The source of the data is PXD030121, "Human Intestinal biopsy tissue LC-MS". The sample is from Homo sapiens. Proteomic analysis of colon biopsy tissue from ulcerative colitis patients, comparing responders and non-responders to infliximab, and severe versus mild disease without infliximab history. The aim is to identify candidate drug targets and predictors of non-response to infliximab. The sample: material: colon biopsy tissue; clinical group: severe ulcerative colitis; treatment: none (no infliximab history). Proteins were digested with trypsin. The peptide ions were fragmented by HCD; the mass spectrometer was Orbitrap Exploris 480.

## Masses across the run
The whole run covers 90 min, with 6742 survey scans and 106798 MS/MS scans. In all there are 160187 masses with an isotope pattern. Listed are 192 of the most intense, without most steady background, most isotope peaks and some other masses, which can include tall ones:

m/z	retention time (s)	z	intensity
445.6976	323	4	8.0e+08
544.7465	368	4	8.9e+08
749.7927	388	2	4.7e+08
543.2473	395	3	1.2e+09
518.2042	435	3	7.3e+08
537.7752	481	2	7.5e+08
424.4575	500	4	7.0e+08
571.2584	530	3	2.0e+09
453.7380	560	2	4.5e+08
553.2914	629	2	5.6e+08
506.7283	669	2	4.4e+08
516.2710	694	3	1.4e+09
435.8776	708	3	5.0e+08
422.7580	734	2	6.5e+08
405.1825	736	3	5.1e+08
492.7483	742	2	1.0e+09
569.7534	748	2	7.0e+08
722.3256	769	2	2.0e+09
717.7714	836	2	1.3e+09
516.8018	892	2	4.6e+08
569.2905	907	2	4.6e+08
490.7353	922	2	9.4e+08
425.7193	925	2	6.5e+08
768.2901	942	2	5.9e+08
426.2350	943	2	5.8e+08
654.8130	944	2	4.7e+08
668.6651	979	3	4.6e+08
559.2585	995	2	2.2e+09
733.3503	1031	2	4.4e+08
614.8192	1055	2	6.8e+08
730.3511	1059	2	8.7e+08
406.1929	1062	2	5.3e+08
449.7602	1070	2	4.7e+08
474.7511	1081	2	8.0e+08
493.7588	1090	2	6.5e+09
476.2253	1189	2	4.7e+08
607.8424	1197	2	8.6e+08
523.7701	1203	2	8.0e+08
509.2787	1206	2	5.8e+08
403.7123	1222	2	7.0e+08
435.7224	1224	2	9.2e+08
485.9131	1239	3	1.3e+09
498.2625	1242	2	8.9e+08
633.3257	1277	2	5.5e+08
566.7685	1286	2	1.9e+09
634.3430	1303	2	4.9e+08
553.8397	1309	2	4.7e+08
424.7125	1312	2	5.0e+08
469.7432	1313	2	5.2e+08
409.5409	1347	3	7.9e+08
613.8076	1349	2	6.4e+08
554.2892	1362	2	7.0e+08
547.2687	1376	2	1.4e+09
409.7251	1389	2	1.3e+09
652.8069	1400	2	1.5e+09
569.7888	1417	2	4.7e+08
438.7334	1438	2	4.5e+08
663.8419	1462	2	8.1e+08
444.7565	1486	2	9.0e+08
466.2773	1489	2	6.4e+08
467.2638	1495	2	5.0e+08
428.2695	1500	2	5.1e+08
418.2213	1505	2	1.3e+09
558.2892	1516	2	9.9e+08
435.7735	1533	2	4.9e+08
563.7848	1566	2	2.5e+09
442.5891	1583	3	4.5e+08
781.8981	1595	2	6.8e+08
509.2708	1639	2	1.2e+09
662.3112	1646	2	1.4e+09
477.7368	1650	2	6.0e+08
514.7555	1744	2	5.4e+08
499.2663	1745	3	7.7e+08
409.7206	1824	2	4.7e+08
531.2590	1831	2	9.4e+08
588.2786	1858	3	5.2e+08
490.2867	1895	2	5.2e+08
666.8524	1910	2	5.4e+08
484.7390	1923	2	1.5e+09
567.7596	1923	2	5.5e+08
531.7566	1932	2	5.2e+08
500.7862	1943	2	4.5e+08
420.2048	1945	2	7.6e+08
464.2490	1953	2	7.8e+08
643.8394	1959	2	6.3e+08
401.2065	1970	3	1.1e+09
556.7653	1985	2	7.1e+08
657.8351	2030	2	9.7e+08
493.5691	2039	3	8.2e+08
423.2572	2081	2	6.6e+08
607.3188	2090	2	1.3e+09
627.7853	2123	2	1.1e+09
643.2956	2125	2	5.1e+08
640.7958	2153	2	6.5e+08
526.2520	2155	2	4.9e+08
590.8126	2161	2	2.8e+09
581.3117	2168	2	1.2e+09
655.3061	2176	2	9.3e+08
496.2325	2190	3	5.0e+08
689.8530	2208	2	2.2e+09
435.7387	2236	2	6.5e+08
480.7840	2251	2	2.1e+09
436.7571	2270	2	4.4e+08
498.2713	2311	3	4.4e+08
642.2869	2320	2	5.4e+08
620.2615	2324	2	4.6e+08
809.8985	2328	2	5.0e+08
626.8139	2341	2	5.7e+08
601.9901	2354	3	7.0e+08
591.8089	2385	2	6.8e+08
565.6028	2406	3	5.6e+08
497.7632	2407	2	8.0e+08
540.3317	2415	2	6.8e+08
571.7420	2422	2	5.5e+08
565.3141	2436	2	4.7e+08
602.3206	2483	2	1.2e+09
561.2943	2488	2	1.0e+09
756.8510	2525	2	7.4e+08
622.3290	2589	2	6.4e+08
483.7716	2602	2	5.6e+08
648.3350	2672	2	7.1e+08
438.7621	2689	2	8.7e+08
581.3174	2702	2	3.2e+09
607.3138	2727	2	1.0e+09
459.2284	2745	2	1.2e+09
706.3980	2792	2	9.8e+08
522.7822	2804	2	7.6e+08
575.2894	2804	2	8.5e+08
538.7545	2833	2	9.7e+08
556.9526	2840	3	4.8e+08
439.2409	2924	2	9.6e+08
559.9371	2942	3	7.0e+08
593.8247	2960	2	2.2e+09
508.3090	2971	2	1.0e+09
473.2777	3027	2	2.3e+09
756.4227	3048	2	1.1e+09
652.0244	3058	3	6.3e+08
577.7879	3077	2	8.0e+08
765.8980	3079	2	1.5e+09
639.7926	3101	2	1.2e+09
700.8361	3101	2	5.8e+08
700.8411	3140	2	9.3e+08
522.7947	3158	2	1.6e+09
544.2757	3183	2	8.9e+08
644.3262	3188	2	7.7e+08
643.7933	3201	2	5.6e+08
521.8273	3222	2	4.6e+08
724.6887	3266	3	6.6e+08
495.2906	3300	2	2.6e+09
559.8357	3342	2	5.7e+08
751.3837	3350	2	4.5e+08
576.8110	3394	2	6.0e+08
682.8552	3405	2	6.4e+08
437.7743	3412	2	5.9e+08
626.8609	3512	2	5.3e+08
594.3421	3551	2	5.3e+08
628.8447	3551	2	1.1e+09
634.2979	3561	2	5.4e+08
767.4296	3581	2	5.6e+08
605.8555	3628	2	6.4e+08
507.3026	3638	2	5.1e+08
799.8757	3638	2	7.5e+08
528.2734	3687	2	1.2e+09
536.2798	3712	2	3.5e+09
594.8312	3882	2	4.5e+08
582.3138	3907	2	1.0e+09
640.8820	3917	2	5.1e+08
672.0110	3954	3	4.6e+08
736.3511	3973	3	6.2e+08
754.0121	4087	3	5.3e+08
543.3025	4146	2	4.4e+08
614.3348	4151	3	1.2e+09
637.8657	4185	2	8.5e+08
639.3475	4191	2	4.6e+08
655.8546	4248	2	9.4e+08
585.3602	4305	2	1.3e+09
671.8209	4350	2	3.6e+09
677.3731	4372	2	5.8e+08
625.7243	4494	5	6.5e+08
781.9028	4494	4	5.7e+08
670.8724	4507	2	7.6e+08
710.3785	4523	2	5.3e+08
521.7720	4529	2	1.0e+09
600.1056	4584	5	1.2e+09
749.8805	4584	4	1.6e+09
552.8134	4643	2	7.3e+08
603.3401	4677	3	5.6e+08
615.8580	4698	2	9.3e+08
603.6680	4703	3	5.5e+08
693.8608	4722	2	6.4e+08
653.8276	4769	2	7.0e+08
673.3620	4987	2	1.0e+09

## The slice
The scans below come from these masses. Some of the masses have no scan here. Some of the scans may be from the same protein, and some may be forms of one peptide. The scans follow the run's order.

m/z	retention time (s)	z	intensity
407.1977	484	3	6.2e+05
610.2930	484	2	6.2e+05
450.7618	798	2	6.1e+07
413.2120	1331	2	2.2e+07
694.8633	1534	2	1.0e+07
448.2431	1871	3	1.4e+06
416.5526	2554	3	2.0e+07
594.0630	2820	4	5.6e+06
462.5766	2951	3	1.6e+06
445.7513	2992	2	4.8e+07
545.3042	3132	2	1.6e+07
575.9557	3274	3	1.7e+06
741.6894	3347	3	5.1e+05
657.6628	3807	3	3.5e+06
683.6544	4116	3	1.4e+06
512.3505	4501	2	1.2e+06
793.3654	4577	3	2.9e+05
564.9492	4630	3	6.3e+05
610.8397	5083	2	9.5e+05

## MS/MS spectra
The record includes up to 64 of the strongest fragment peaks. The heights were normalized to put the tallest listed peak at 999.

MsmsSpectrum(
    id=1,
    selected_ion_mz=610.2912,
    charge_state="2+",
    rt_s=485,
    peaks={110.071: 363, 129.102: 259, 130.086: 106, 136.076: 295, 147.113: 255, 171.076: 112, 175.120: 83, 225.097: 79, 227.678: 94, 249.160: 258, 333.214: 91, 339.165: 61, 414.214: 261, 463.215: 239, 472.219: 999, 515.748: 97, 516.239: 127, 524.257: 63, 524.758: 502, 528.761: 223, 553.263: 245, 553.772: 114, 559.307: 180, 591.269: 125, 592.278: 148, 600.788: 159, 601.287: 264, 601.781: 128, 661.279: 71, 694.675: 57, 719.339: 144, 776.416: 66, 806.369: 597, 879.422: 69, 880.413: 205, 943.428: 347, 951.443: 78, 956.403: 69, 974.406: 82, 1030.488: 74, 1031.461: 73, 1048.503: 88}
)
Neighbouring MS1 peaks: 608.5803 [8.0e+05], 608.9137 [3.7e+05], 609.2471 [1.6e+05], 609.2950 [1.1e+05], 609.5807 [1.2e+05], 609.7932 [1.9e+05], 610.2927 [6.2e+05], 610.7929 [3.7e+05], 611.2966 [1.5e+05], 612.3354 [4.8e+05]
Peaks accounted for: 110.071 = imm. H; 129.102 = y1-18; 130.086 = y1-17; 136.076 = imm. Y; 147.113 = y1; 225.097 = internal HS; 249.160 = a2; 333.214 = y3; 414.214 = b3; 463.215 = y8-18^2+; 472.219 = y8^2+; 528.761 = y9^2+; 559.307 = y5; 601.287 = precursor-18^2+; 601.781 = precursor-17^2+; 661.279 = b5; 719.339 = y6; 806.369 = y7; 943.428 = y8; 956.403 = b8-18; 974.406 = b8
Rank 1: YLHSC[+57.0215]PESVK
Chance of being right: 99%
Not ruled out: n/a

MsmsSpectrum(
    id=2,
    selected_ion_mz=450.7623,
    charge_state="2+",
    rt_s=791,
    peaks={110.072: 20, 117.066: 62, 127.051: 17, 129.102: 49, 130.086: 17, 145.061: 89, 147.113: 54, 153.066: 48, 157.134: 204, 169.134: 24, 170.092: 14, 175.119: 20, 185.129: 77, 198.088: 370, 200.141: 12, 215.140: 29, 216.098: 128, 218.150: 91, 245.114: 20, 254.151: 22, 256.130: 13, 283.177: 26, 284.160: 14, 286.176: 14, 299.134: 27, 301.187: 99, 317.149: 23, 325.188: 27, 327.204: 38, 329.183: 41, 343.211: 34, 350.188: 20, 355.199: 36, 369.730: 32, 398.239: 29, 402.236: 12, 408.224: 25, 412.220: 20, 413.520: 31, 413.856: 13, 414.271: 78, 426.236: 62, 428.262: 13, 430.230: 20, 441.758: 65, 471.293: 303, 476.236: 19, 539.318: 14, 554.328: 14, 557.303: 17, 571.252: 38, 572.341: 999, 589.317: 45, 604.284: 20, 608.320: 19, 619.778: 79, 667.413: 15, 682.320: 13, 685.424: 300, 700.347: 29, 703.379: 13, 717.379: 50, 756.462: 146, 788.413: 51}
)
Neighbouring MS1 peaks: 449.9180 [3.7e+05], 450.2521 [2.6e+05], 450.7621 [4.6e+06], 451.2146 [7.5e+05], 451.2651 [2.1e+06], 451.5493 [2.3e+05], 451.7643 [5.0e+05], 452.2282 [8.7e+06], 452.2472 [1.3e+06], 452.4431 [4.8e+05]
Peaks accounted for: 117.066 = a2; 127.051 = b2-18; 129.102 = y1-18; 130.086 = y1-17; 145.061 = b2; 147.113 = y1; 157.134 = internal AI-28; 185.129 = internal AI; 198.088 = b3-18; 200.141 = y2-18; 215.140 = internal IT; 216.098 = b3; 218.150 = y2; 254.151 = internal GPV; 256.130 = internal TGP; 286.176 = internal AIT; 301.187 = a4; 325.188 = internal GPVA; 329.183 = b4; 355.199 = internal TGPV; 369.730 = y8-18^2+; 402.236 = a5; 412.220 = b5-18; 414.271 = y4; 430.230 = b5; 441.758 = precursor-18^2+; 471.293 = y5; 554.328 = y6-18; 572.341 = y6; 667.413 = y7-18; 685.424 = y7; 756.462 = y8
Rank 1: GSAITGPVAK
Chance of being right: 99%
Not ruled out: n/a

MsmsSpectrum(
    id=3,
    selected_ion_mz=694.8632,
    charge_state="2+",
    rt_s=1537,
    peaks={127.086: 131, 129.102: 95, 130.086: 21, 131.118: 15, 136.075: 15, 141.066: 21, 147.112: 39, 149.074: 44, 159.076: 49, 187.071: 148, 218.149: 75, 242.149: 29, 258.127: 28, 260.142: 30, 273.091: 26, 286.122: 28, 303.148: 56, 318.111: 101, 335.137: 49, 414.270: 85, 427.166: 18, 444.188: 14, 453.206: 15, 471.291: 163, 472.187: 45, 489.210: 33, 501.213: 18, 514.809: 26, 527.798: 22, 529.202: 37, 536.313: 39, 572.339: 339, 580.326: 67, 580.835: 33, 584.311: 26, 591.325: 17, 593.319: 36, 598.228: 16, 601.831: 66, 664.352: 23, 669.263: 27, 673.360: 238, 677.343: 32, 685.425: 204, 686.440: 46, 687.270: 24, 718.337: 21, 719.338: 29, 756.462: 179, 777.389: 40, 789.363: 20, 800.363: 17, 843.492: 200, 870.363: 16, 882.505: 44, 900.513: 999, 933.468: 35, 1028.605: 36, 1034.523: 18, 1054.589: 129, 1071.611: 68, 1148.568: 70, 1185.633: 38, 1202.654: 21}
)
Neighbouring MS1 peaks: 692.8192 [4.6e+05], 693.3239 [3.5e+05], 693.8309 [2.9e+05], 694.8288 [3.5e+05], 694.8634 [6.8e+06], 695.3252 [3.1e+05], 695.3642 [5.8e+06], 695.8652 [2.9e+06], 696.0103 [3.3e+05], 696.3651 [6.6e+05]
Against scan 2, the neutral mass is about 488.20 Da heavier. The peaks in common include scan 2's y1, y2, y4, y5, y6, y7 and y8.
Peaks accounted for: 129.102 = y1-18; 130.086 = y1-17; 147.112 = y1; 159.076 = a2; 187.071 = b2; 218.149 = y2; 303.148 = internal MK[+43.0058]; 318.111 = b3; 414.270 = y4; 471.291 = y5; 472.187 = b4-17; 489.210 = b4; 527.798 = y11-17^2+; 529.202 = b5-17; 536.313 = y11^2+; 572.339 = y6; 593.319 = y12-17^2+; 601.831 = y12^2+; 685.425 = y7; 687.270 = b7-17; 756.462 = y8; 800.363 = b8-17; 843.492 = y9; 882.505 = y10-18; 900.513 = y10; 1054.589 = y11-17; 1071.611 = y11; 1185.633 = y12-17; 1202.654 = y12
Rank 1: GEMK[+43.0058]GSAITGPVAK
Chance of being right: 90%
Not ruled out: n/a

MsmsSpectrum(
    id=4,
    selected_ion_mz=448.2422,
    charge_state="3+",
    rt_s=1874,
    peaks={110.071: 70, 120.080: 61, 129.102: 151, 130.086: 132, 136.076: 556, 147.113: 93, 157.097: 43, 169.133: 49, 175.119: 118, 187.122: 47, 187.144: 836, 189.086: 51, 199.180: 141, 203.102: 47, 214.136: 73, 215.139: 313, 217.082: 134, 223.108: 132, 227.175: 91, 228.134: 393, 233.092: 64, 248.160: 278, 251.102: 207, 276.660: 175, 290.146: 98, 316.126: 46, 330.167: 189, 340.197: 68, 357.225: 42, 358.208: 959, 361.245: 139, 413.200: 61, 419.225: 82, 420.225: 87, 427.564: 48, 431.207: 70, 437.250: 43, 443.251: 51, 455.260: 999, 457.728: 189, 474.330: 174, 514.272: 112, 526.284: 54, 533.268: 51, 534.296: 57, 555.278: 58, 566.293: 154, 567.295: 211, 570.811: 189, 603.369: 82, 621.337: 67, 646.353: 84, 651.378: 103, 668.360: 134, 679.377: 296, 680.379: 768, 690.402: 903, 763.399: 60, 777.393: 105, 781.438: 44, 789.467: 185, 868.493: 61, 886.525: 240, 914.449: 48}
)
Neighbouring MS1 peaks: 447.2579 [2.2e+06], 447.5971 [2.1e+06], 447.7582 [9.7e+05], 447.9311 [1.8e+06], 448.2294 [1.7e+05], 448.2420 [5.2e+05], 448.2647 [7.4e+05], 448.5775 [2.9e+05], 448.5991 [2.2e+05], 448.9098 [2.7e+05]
Peaks accounted for: 110.071 = imm. H; 175.119 = y1; 203.102 = b2; 290.146 = y2; 457.728 = y7^2+; 514.272 = y8^2+; 533.268 = y4; 570.811 = y9^2+; 621.337 = y10^2+; 646.353 = y5; 777.393 = y6; 914.449 = y7
Rank 1: TTLLHMLKDDR
Chance of being right: 90%
Not ruled out: n/a

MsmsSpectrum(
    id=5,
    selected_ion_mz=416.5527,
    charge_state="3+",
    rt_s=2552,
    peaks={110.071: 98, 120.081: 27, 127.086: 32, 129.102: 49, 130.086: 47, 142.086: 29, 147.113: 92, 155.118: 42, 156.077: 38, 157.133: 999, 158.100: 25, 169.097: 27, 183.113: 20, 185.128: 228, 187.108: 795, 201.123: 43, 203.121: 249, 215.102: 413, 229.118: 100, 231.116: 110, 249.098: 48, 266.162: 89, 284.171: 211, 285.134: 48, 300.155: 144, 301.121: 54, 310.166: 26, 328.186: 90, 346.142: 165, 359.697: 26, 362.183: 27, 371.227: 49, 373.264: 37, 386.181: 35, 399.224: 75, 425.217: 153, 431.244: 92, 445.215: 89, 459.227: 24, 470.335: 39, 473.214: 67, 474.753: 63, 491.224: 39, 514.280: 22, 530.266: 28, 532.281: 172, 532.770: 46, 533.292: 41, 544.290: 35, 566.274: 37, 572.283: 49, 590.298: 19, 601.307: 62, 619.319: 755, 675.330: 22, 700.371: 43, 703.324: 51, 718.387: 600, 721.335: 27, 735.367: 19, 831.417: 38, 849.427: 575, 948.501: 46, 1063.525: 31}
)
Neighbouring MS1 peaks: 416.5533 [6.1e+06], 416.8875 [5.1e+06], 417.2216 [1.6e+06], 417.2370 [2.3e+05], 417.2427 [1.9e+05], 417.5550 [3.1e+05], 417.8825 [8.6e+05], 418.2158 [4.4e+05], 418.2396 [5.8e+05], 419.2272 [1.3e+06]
Peaks accounted for: 110.071 = imm. H; 120.081 = imm. F; 129.102 = y1-18; 130.086 = y1-17; 147.113 = y1; 157.133 = a2; 169.097 = internal VS-18; 185.128 = b2; 187.108 = internal VS; 201.123 = internal LD-28; 203.121 = internal VM-28; 215.102 = internal DV; 229.118 = internal LD; 231.116 = internal VM; 266.162 = y2-18; 284.171 = y2; 285.134 = internal FH; 300.155 = b3; 310.166 = y5^2+; 328.186 = internal LDV; 346.142 = internal DVM; 359.697 = y6^2+; 371.227 = a4; 386.181 = internal TFH; 399.224 = b4; 425.217 = y7^2+; 431.244 = y3; 459.227 = internal LDVM; 473.214 = internal STFH; 474.753 = y8^2+; 514.280 = y4-18; 530.266 = b5; 601.307 = y5-18; 619.319 = y5; 700.371 = y6-18; 718.387 = y6; 831.417 = y7-18; 849.427 = y7; 948.501 = y8; 1063.525 = y9
Rank 1: ALDVMVSTFHK
Chance of being right: 99%
Not ruled out: n/a

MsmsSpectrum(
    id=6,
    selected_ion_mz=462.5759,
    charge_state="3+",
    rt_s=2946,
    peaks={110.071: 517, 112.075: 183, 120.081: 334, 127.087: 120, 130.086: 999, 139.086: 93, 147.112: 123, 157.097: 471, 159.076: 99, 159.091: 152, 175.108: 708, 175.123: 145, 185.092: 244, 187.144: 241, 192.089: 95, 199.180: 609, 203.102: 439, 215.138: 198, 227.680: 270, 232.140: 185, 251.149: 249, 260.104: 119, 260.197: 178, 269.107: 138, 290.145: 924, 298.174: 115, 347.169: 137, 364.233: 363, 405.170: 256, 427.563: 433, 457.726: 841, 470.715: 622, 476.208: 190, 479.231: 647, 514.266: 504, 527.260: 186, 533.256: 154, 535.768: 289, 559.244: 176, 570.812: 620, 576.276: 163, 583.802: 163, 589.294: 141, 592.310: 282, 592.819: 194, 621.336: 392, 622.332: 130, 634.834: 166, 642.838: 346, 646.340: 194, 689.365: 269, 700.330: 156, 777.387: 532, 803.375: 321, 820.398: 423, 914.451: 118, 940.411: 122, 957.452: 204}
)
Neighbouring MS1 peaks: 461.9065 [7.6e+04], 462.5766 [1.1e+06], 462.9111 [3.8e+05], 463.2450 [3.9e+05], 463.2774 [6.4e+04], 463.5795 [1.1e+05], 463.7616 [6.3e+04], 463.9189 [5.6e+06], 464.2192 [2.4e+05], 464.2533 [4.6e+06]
Relative to scan 4, the neutral mass is about 43.00 Da heavier. Shared peaks include that scan's b2 and y2. Shifted by that mass, divided by the ion's charge: that scan's y4 to 576.276, y5 to 689.365, y6 to 820.398, y7 to 957.452, y7^2+ to 479.231.
Peaks accounted for: 110.071 = imm. H; 175.108 = a2; 185.092 = b2-18; 187.144 = internal TL-28; 203.102 = b2; 215.138 = internal TL; 251.149 = internal LH; 269.107 = internal HM; 290.145 = y2; 298.174 = b3-18; 364.233 = internal LLH; 405.170 = y3; 470.715 = y7-17^2+; 479.231 = y7^2+; 527.260 = y8-17^2+; 535.768 = y8^2+; 559.244 = y4-17; 576.276 = y4; 583.802 = y9-17^2+; 592.310 = y9^2+; 642.838 = y10^2+; 689.365 = y5; 803.375 = y6-17; 820.398 = y6; 957.452 = y7
Rank 1: TTLLHMLK[+43.0058]DDR
Chance of being right: 85%
Not ruled out: n/a

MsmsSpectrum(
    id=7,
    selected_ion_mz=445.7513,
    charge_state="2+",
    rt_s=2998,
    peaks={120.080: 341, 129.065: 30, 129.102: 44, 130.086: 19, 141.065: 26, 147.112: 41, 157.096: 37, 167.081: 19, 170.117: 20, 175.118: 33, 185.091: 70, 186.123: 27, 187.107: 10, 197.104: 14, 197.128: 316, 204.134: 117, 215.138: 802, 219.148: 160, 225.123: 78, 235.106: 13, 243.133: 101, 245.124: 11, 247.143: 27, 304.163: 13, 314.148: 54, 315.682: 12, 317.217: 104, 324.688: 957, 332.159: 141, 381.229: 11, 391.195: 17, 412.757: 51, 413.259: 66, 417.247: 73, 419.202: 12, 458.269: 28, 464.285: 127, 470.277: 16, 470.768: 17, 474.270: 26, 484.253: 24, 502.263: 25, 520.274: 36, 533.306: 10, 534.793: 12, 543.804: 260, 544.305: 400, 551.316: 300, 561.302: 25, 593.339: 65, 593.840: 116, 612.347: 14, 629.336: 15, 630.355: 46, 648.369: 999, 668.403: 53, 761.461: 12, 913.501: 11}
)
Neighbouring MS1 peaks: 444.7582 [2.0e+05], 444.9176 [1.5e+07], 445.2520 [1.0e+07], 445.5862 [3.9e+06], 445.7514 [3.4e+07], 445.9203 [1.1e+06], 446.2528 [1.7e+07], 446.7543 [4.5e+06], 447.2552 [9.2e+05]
Peaks accounted for: 120.080 = imm. F; 129.102 = y1-18; 130.086 = y1-17; 147.112 = y1; 157.096 = internal PS-28; 167.081 = internal PS-18; 185.091 = internal PS; 186.123 = y2-18; 187.107 = y2-17; 204.134 = y2; 215.138 = a2; 225.123 = b2-18; 235.106 = internal SF; 243.133 = b2; 314.148 = internal PSF-18; 315.682 = y6-18^2+; 317.217 = y3; 324.688 = y6^2+; 332.159 = internal PSF; 381.229 = y7^2+; 464.285 = y4; 502.263 = internal PSFLG; 533.306 = y5-18; 551.316 = y5; 630.355 = y6-18; 648.369 = y6
Rank 1: ELPSFLGK
Chance of being right: 99%
Not ruled out: n/a

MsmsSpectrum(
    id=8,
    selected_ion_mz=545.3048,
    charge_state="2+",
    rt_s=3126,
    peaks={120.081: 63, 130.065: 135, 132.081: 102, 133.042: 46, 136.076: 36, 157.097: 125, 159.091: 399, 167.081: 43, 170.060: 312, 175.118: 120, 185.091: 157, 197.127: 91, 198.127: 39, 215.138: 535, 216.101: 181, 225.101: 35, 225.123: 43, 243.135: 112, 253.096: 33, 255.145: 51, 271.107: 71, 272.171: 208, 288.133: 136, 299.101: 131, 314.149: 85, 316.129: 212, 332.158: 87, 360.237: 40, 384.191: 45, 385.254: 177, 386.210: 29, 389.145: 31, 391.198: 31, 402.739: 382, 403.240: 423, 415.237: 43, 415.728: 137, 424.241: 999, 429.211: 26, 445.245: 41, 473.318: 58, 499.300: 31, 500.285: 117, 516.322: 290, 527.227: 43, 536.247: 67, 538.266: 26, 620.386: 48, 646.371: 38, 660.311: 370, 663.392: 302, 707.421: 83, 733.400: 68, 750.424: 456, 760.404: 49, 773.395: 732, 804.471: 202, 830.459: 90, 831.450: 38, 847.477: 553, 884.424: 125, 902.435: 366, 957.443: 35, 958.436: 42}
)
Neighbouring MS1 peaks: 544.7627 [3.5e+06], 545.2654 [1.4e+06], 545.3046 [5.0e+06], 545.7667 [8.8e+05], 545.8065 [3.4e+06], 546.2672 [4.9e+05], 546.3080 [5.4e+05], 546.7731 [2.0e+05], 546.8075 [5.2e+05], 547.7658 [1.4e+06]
Compared with scan 7, the neutral mass is about 199.11 Da heavier. Recurring here: scan 7's b2. Moved by the same mass: scan 7's y2 to 403.240 (y3 here), y3 to 516.322 (y4 here), y4 to 663.392 (y5 here), y5 to 750.424 (y6 here), y6 to 847.477 (y7 here).
Peaks accounted for: 120.081 = imm. F; 157.097 = internal PS-28; 167.081 = internal PS-18; 175.118 = y1; 185.091 = internal PS; 215.138 = a2; 225.123 = b2-18; 243.135 = b2; 314.149 = internal PSF-18; 332.158 = internal PSF; 386.210 = y3-17; 403.240 = y3; 415.237 = y7-18^2+; 415.728 = y7-17^2+; 424.241 = y7^2+; 445.245 = internal LPSF; 499.300 = y4-17; 516.322 = y4; 646.371 = y5-17; 663.392 = y5; 733.400 = y6-17; 750.424 = y6; 847.477 = y7
Rank 1: ELPSFLGK[+43.0058]R
Chance of being right: 90%
Not ruled out: n/a

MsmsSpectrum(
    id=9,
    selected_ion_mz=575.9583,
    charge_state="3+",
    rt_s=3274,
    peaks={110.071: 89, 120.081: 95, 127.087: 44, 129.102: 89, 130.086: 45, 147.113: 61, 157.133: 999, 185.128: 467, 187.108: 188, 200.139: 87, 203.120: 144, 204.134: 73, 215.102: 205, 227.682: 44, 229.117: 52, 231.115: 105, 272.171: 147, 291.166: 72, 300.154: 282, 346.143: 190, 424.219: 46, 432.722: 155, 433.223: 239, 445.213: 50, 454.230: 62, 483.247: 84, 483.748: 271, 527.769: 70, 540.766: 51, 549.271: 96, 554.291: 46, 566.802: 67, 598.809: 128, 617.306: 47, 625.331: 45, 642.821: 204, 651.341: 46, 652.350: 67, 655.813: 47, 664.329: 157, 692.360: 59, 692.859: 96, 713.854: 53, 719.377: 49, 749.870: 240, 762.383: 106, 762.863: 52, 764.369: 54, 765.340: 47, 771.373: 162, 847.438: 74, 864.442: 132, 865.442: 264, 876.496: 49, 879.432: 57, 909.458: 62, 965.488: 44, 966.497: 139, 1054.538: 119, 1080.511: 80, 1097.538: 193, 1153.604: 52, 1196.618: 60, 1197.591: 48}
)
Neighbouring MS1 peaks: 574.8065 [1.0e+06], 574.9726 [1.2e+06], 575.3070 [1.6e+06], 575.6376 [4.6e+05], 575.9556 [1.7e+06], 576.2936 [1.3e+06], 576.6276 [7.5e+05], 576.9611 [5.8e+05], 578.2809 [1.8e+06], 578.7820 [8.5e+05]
Relative to scan 5, the neutral mass is about 478.22 Da heavier. Recurring here: that scan's b2, b3 and y1. Shifted by that mass, divided by the ion's charge: scan 5's y2 to 762.383 (y6 here), y3 to 909.458 (y7 here), y5 to 1097.538 (y9 here), y5^2+ to 549.271 (y9^2+ here), y6 to 1196.618 (y10 here).
Peaks accounted for: 110.071 = imm. H; 120.081 = imm. F; 129.102 = y1-18; 130.086 = y1-17; 147.113 = y1; 157.133 = a2; 185.128 = b2; 187.108 = y2-17; 203.120 = internal VM-28; 204.134 = y2; 215.102 = internal DV; 229.117 = internal LD; 231.115 = internal VM; 291.166 = y3; 300.154 = b3; 346.143 = internal DVM; 445.213 = internal DVMV; 454.230 = y4; 540.766 = y9-17^2+; 549.271 = y9^2+; 598.809 = y10^2+; 625.331 = y5; 655.813 = y11-17^2+; 664.329 = y11^2+; 713.854 = y12^2+; 762.383 = y6; 762.863 = y13-17^2+; 771.373 = y13^2+; 909.458 = y7; 1080.511 = y9-17; 1097.538 = y9; 1196.618 = y10
Rank 1: ALDVMVSTFHK[+43.0058]YSGK
Chance of being right: 90%
Not ruled out: n/a

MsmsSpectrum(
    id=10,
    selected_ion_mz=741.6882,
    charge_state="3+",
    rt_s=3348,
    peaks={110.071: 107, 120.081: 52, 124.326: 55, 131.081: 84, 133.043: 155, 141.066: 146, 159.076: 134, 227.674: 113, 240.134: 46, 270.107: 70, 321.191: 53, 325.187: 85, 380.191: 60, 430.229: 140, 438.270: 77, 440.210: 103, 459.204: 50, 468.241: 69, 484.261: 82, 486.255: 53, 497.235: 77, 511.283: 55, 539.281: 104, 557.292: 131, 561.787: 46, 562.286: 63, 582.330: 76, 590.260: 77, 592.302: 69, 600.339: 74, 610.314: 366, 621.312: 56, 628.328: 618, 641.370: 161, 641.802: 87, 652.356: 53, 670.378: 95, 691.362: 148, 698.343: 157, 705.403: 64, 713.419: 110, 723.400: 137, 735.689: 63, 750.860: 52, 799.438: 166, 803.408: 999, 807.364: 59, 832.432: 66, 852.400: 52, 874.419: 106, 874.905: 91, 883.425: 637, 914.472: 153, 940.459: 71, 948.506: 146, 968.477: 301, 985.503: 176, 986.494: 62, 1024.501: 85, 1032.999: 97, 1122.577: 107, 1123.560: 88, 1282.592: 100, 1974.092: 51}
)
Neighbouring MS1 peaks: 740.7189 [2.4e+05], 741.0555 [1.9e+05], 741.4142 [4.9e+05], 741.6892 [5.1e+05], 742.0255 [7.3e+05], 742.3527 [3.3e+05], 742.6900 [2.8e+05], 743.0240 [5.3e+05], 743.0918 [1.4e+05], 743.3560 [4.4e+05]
Peaks accounted for: 110.071 = imm. H; 131.081 = a2; 133.043 = imm. C(cam); 141.066 = b2-18; 159.076 = b2; 270.107 = b3-18; 321.191 = y7^2+; 440.210 = b5-18; 484.261 = internal LC[+57.0215]PL; 561.787 = y12^2+; 562.286 = y12^2+ isotope; 621.312 = internal PLLC[+57.0215]H; 641.370 = y7; 641.802 = y13^2+; 698.343 = y14^2+; 735.689 = precursor-18^3+; 799.438 = y9; 803.408 = y16^2+; 874.419 = y17-18^2+; 874.905 = y17-17^2+; 883.425 = y17^2+; 914.472 = y10; 968.477 = y19^2+; 985.503 = y11; 1032.999 = y20^2+; 1282.592 = y13
Rank 1: GTEGLC[+57.0215]PLLC[+57.0215]HADGTPLGAGAR
Chance of being right: 99%
Not ruled out: n/a

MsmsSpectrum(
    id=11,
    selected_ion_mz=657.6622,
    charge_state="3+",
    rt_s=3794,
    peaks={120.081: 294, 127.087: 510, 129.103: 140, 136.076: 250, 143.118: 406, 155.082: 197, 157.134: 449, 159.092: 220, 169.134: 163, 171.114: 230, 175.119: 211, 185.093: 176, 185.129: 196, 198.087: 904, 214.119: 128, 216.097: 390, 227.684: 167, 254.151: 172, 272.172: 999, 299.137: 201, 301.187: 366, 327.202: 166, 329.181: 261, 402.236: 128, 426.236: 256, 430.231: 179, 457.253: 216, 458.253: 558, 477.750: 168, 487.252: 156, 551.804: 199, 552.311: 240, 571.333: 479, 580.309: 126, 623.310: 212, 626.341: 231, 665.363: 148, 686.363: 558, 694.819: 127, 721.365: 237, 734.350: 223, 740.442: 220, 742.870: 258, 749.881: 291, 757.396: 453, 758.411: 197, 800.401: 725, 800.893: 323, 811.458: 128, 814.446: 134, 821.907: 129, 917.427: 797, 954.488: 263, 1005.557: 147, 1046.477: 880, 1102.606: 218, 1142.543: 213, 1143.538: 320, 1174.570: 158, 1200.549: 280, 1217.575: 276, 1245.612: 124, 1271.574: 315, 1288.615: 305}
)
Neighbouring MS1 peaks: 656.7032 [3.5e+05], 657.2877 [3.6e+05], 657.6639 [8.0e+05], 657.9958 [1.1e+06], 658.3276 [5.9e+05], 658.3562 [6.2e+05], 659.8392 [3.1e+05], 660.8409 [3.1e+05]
Against scan 2, the neutral mass is about 1070.45 Da heavier. Shared peaks include that scan's b3, b4 and b5. Moved by the same mass: that scan's y1 to 1217.575 (y9 here), y2 to 1288.615 (y10 here).
Peaks accounted for: 127.087 = internal GP-28; 143.118 = internal VA-28; 155.082 = internal GP; 157.134 = internal AI-28; 159.092 = imm. W; 171.114 = internal VA; 175.119 = y1; 185.129 = internal AI; 198.087 = b3-18; 216.097 = b3; 254.151 = internal GPV; 272.172 = y2; 301.187 = a4; 329.181 = b4; 402.236 = a5; 430.231 = b5; 458.253 = y3; 487.252 = b6; 571.333 = y4; 665.363 = b8-18; 686.363 = y5; 734.350 = y12-17^2+; 742.870 = y12^2+; 757.396 = y6; 821.907 = y14^2+; 917.427 = y7; 1046.477 = y8; 1200.549 = y9-17; 1217.575 = y9; 1271.574 = y10-17; 1288.615 = y10
Rank 1: GSAITGPVAK[+43.0058]EC[+57.0215]ADLWPR
Chance of being right: 90%
Not ruled out: n/a

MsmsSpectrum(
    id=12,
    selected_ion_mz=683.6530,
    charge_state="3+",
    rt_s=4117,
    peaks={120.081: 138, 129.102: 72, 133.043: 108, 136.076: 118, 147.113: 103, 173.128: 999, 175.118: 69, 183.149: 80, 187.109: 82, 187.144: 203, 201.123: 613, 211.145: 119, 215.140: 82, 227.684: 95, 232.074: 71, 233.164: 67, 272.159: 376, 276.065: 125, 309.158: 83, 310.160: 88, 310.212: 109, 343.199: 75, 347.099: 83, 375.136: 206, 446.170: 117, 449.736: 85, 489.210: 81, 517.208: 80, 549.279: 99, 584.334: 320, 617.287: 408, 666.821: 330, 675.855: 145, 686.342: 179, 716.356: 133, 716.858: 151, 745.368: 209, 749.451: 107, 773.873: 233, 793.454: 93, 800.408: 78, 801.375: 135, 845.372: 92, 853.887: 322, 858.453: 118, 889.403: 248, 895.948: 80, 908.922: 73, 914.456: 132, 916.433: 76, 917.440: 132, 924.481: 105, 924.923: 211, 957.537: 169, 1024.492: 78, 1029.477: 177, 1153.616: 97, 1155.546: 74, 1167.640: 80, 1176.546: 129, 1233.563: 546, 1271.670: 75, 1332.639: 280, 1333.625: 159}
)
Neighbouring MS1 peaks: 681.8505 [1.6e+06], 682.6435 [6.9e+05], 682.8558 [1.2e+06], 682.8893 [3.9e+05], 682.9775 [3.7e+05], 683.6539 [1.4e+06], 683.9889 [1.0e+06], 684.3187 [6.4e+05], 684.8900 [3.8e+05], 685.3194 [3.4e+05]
Peaks accounted for: 120.081 = imm. F; 133.043 = imm. C(cam); 173.128 = a2; 175.118 = y1; 187.144 = internal TL-28; 201.123 = b2; 215.140 = internal TL; 232.074 = internal AC[+57.0215]; 272.159 = b3; 276.065 = internal C[+57.0215]D; 343.199 = b4; 347.099 = internal AC[+57.0215]D; 375.136 = internal C[+57.0215]DV; 446.170 = internal AC[+57.0215]DV; 549.279 = y4; 617.287 = y10^2+; 666.821 = y11^2+; 686.342 = y5; 716.356 = y12^2+; 716.858 = y12^2+ isotope; 773.873 = y13^2+; 801.375 = y6; 845.372 = y14-17^2+; 853.887 = y14^2+; 889.403 = y15^2+; 914.456 = y7; 924.923 = y16^2+; 1029.477 = y8; 1176.546 = y9; 1233.563 = y10; 1332.639 = y11
Rank 1: SLAAC[+57.0215]DVVGFDLDHTLC[+57.0215]R
Chance of being right: 99%
Not ruled out: n/a

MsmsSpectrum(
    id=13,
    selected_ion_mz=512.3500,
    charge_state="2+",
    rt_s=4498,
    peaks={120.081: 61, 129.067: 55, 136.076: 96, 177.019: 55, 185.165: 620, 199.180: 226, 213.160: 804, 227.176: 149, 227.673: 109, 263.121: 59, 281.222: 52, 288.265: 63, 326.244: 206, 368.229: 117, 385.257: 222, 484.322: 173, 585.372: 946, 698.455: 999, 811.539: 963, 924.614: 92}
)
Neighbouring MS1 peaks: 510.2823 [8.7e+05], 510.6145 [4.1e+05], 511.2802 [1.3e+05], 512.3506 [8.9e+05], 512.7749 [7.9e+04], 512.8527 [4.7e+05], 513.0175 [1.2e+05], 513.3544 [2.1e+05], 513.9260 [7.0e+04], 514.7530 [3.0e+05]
Peaks accounted for: 185.165 = a2; 213.160 = b2; 326.244 = b3; 585.372 = y5; 698.455 = y6; 811.539 = y7
Rank 1: IVLILPLDK
Chance of being right: 80%
Not ruled out: n/a

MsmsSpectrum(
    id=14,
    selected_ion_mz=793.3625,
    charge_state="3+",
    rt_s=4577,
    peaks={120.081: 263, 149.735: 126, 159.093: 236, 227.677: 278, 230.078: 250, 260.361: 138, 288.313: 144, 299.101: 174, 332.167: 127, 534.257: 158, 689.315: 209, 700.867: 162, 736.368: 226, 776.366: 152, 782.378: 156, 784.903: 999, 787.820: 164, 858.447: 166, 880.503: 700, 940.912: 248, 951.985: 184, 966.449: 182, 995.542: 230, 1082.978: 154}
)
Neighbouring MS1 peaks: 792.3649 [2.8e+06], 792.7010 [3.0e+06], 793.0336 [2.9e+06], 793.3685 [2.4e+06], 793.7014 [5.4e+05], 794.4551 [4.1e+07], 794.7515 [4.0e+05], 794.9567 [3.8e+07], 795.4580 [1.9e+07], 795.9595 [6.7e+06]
Peaks accounted for: 120.081 = imm. F; 230.078 = b2; 299.101 = b3-18; 689.315 = internal PAYELD; 700.867 = y12^2+; 736.368 = y13^2+; 784.903 = y14^2+; 858.447 = y15^2+; 880.503 = y8; 995.542 = y9
Rank 1: DNSC[+57.0215]EGFPAYELDPSHLLASR
Chance of being right: 90%
Not ruled out: n/a

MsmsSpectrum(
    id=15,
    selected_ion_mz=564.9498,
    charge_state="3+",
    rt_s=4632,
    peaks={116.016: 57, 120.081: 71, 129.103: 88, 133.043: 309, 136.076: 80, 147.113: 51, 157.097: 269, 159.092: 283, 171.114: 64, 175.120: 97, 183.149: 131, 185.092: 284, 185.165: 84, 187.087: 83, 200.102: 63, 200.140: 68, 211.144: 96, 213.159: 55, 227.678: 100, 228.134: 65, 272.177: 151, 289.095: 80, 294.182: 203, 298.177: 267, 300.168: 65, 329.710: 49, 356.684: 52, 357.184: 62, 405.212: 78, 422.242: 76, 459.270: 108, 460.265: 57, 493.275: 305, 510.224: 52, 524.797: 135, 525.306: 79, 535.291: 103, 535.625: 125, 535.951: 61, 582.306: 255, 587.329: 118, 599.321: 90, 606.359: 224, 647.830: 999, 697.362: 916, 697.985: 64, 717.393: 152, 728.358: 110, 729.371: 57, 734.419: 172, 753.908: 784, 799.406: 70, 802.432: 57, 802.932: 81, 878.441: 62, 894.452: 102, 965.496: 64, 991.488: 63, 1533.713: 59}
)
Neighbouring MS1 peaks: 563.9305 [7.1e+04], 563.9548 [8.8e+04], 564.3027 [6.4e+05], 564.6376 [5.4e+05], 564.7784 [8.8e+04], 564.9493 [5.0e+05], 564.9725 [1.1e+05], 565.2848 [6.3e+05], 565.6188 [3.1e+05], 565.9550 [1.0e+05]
Peaks accounted for: 120.081 = imm. F; 129.103 = y1-18; 133.043 = imm. C(cam); 147.113 = y1; 159.092 = imm. W; 272.177 = a2; 294.182 = y2; 300.168 = b2; 405.212 = y3-17; 422.242 = y3; 493.275 = y4; 599.321 = b5; 606.359 = y5; 717.393 = y6-17; 728.358 = b6; 734.419 = y6; 799.406 = b7; 894.452 = y7; 965.496 = y8
Rank 1: WLGLEEAC[+57.0215]QLAQFK
Chance of being right: 99%
Not ruled out: n/a

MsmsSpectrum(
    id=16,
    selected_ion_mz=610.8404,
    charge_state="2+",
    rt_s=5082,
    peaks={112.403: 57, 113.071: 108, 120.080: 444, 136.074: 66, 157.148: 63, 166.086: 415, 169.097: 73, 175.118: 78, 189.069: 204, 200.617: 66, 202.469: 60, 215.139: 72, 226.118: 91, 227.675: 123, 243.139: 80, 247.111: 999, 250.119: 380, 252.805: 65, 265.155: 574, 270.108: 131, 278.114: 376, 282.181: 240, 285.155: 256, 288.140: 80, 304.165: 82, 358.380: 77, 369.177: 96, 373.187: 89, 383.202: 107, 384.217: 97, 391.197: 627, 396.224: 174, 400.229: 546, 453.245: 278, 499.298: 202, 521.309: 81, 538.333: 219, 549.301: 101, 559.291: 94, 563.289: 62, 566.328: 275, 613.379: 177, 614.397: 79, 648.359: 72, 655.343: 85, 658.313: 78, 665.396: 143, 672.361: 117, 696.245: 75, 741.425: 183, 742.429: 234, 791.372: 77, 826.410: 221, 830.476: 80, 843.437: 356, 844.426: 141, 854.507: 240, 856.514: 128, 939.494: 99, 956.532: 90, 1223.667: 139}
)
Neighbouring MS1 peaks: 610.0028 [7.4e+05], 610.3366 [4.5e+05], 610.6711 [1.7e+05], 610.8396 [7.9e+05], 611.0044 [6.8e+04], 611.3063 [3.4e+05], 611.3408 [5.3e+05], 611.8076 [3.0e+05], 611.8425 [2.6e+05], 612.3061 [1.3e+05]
Peaks accounted for: 120.080 = imm. F; 136.074 = imm. Y; 166.086 = y1; 250.119 = a2; 265.155 = y2; 278.114 = b2; 282.181 = internal LPA; 285.155 = internal ING; 373.187 = b3-18; 391.197 = b3; 396.224 = internal PAIN; 453.245 = internal PAING; 549.301 = y5; 559.291 = b5; 566.328 = internal PAINGI; 655.343 = b6-17; 826.410 = b8-17; 830.476 = y8; 843.437 = b8; 939.494 = b9-17; 956.532 = b9
Rank 1: NYLPAINGIVF
Chance of being right: 99%
Not ruled out: n/a

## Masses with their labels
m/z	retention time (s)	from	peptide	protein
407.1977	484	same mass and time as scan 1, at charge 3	YLHSC[+57.0215]PESVK	NT5DC1
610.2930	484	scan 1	YLHSC[+57.0215]PESVK	NT5DC1
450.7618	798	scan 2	GSAITGPVAK	RPL23
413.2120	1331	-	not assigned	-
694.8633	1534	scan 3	GEMK[+43.0058]GSAITGPVAK	RPL23
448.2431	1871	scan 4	TTLLHMLKDDR	SAR1B (or a close relative)
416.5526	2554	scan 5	ALDVMVSTFHK	S100A4
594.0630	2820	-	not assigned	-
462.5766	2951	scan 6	TTLLHMLK[+43.0058]DDR	SAR1B (or a close relative)
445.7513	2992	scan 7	ELPSFLGK	S100A4
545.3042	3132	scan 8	ELPSFLGK[+43.0058]R	S100A4
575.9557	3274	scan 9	ALDVMVSTFHK[+43.0058]YSGK	S100A4
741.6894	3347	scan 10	GTEGLC[+57.0215]PLLC[+57.0215]HADGTPLGAGAR	GGT6
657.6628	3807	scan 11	GSAITGPVAK[+43.0058]EC[+57.0215]ADLWPR	RPL23
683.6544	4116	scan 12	SLAAC[+57.0215]DVVGFDLDHTLC[+57.0215]R	NT5DC1
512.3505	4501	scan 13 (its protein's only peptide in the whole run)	IVLILPLDK (uncertain)	C20orf144, if the peptide is right (rests on one peptide)
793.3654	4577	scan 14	DNSC[+57.0215]EGFPAYELDPSHLLASR	SMCR8
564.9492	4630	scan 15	WLGLEEAC[+57.0215]QLAQFK	NUDT2
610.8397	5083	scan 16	NYLPAINGIVF	SAR1B (or a close relative)

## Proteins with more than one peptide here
- Scans 1 and 12: 2 peptides of 5'-nucleotidase domain-containing protein 1 (NT5DC1, Q5TFE4). These scans cover residues 6-23 and 193-202 of its 455 residues.
- Scans 2, 3 and 11: 3 peptides of Large ribosomal subunit protein uL14 (RPL23, P62829). These scans cover residues 110-131 of its 140 residues.
- Scans 4, 6 and 16: 2 peptides of Small COPII coat GTPase SAR1B (SAR1B, Q9Y6B6). These scans cover residues 39-49 and 88-98 of its 198 residues. Each could also come from a close relative.
- Scans 5, 7, 8 and 9: 4 peptides of Protein S100-A4 (S100A4, P26447). These scans cover residues 8-22 and 41-49 of its 101 residues.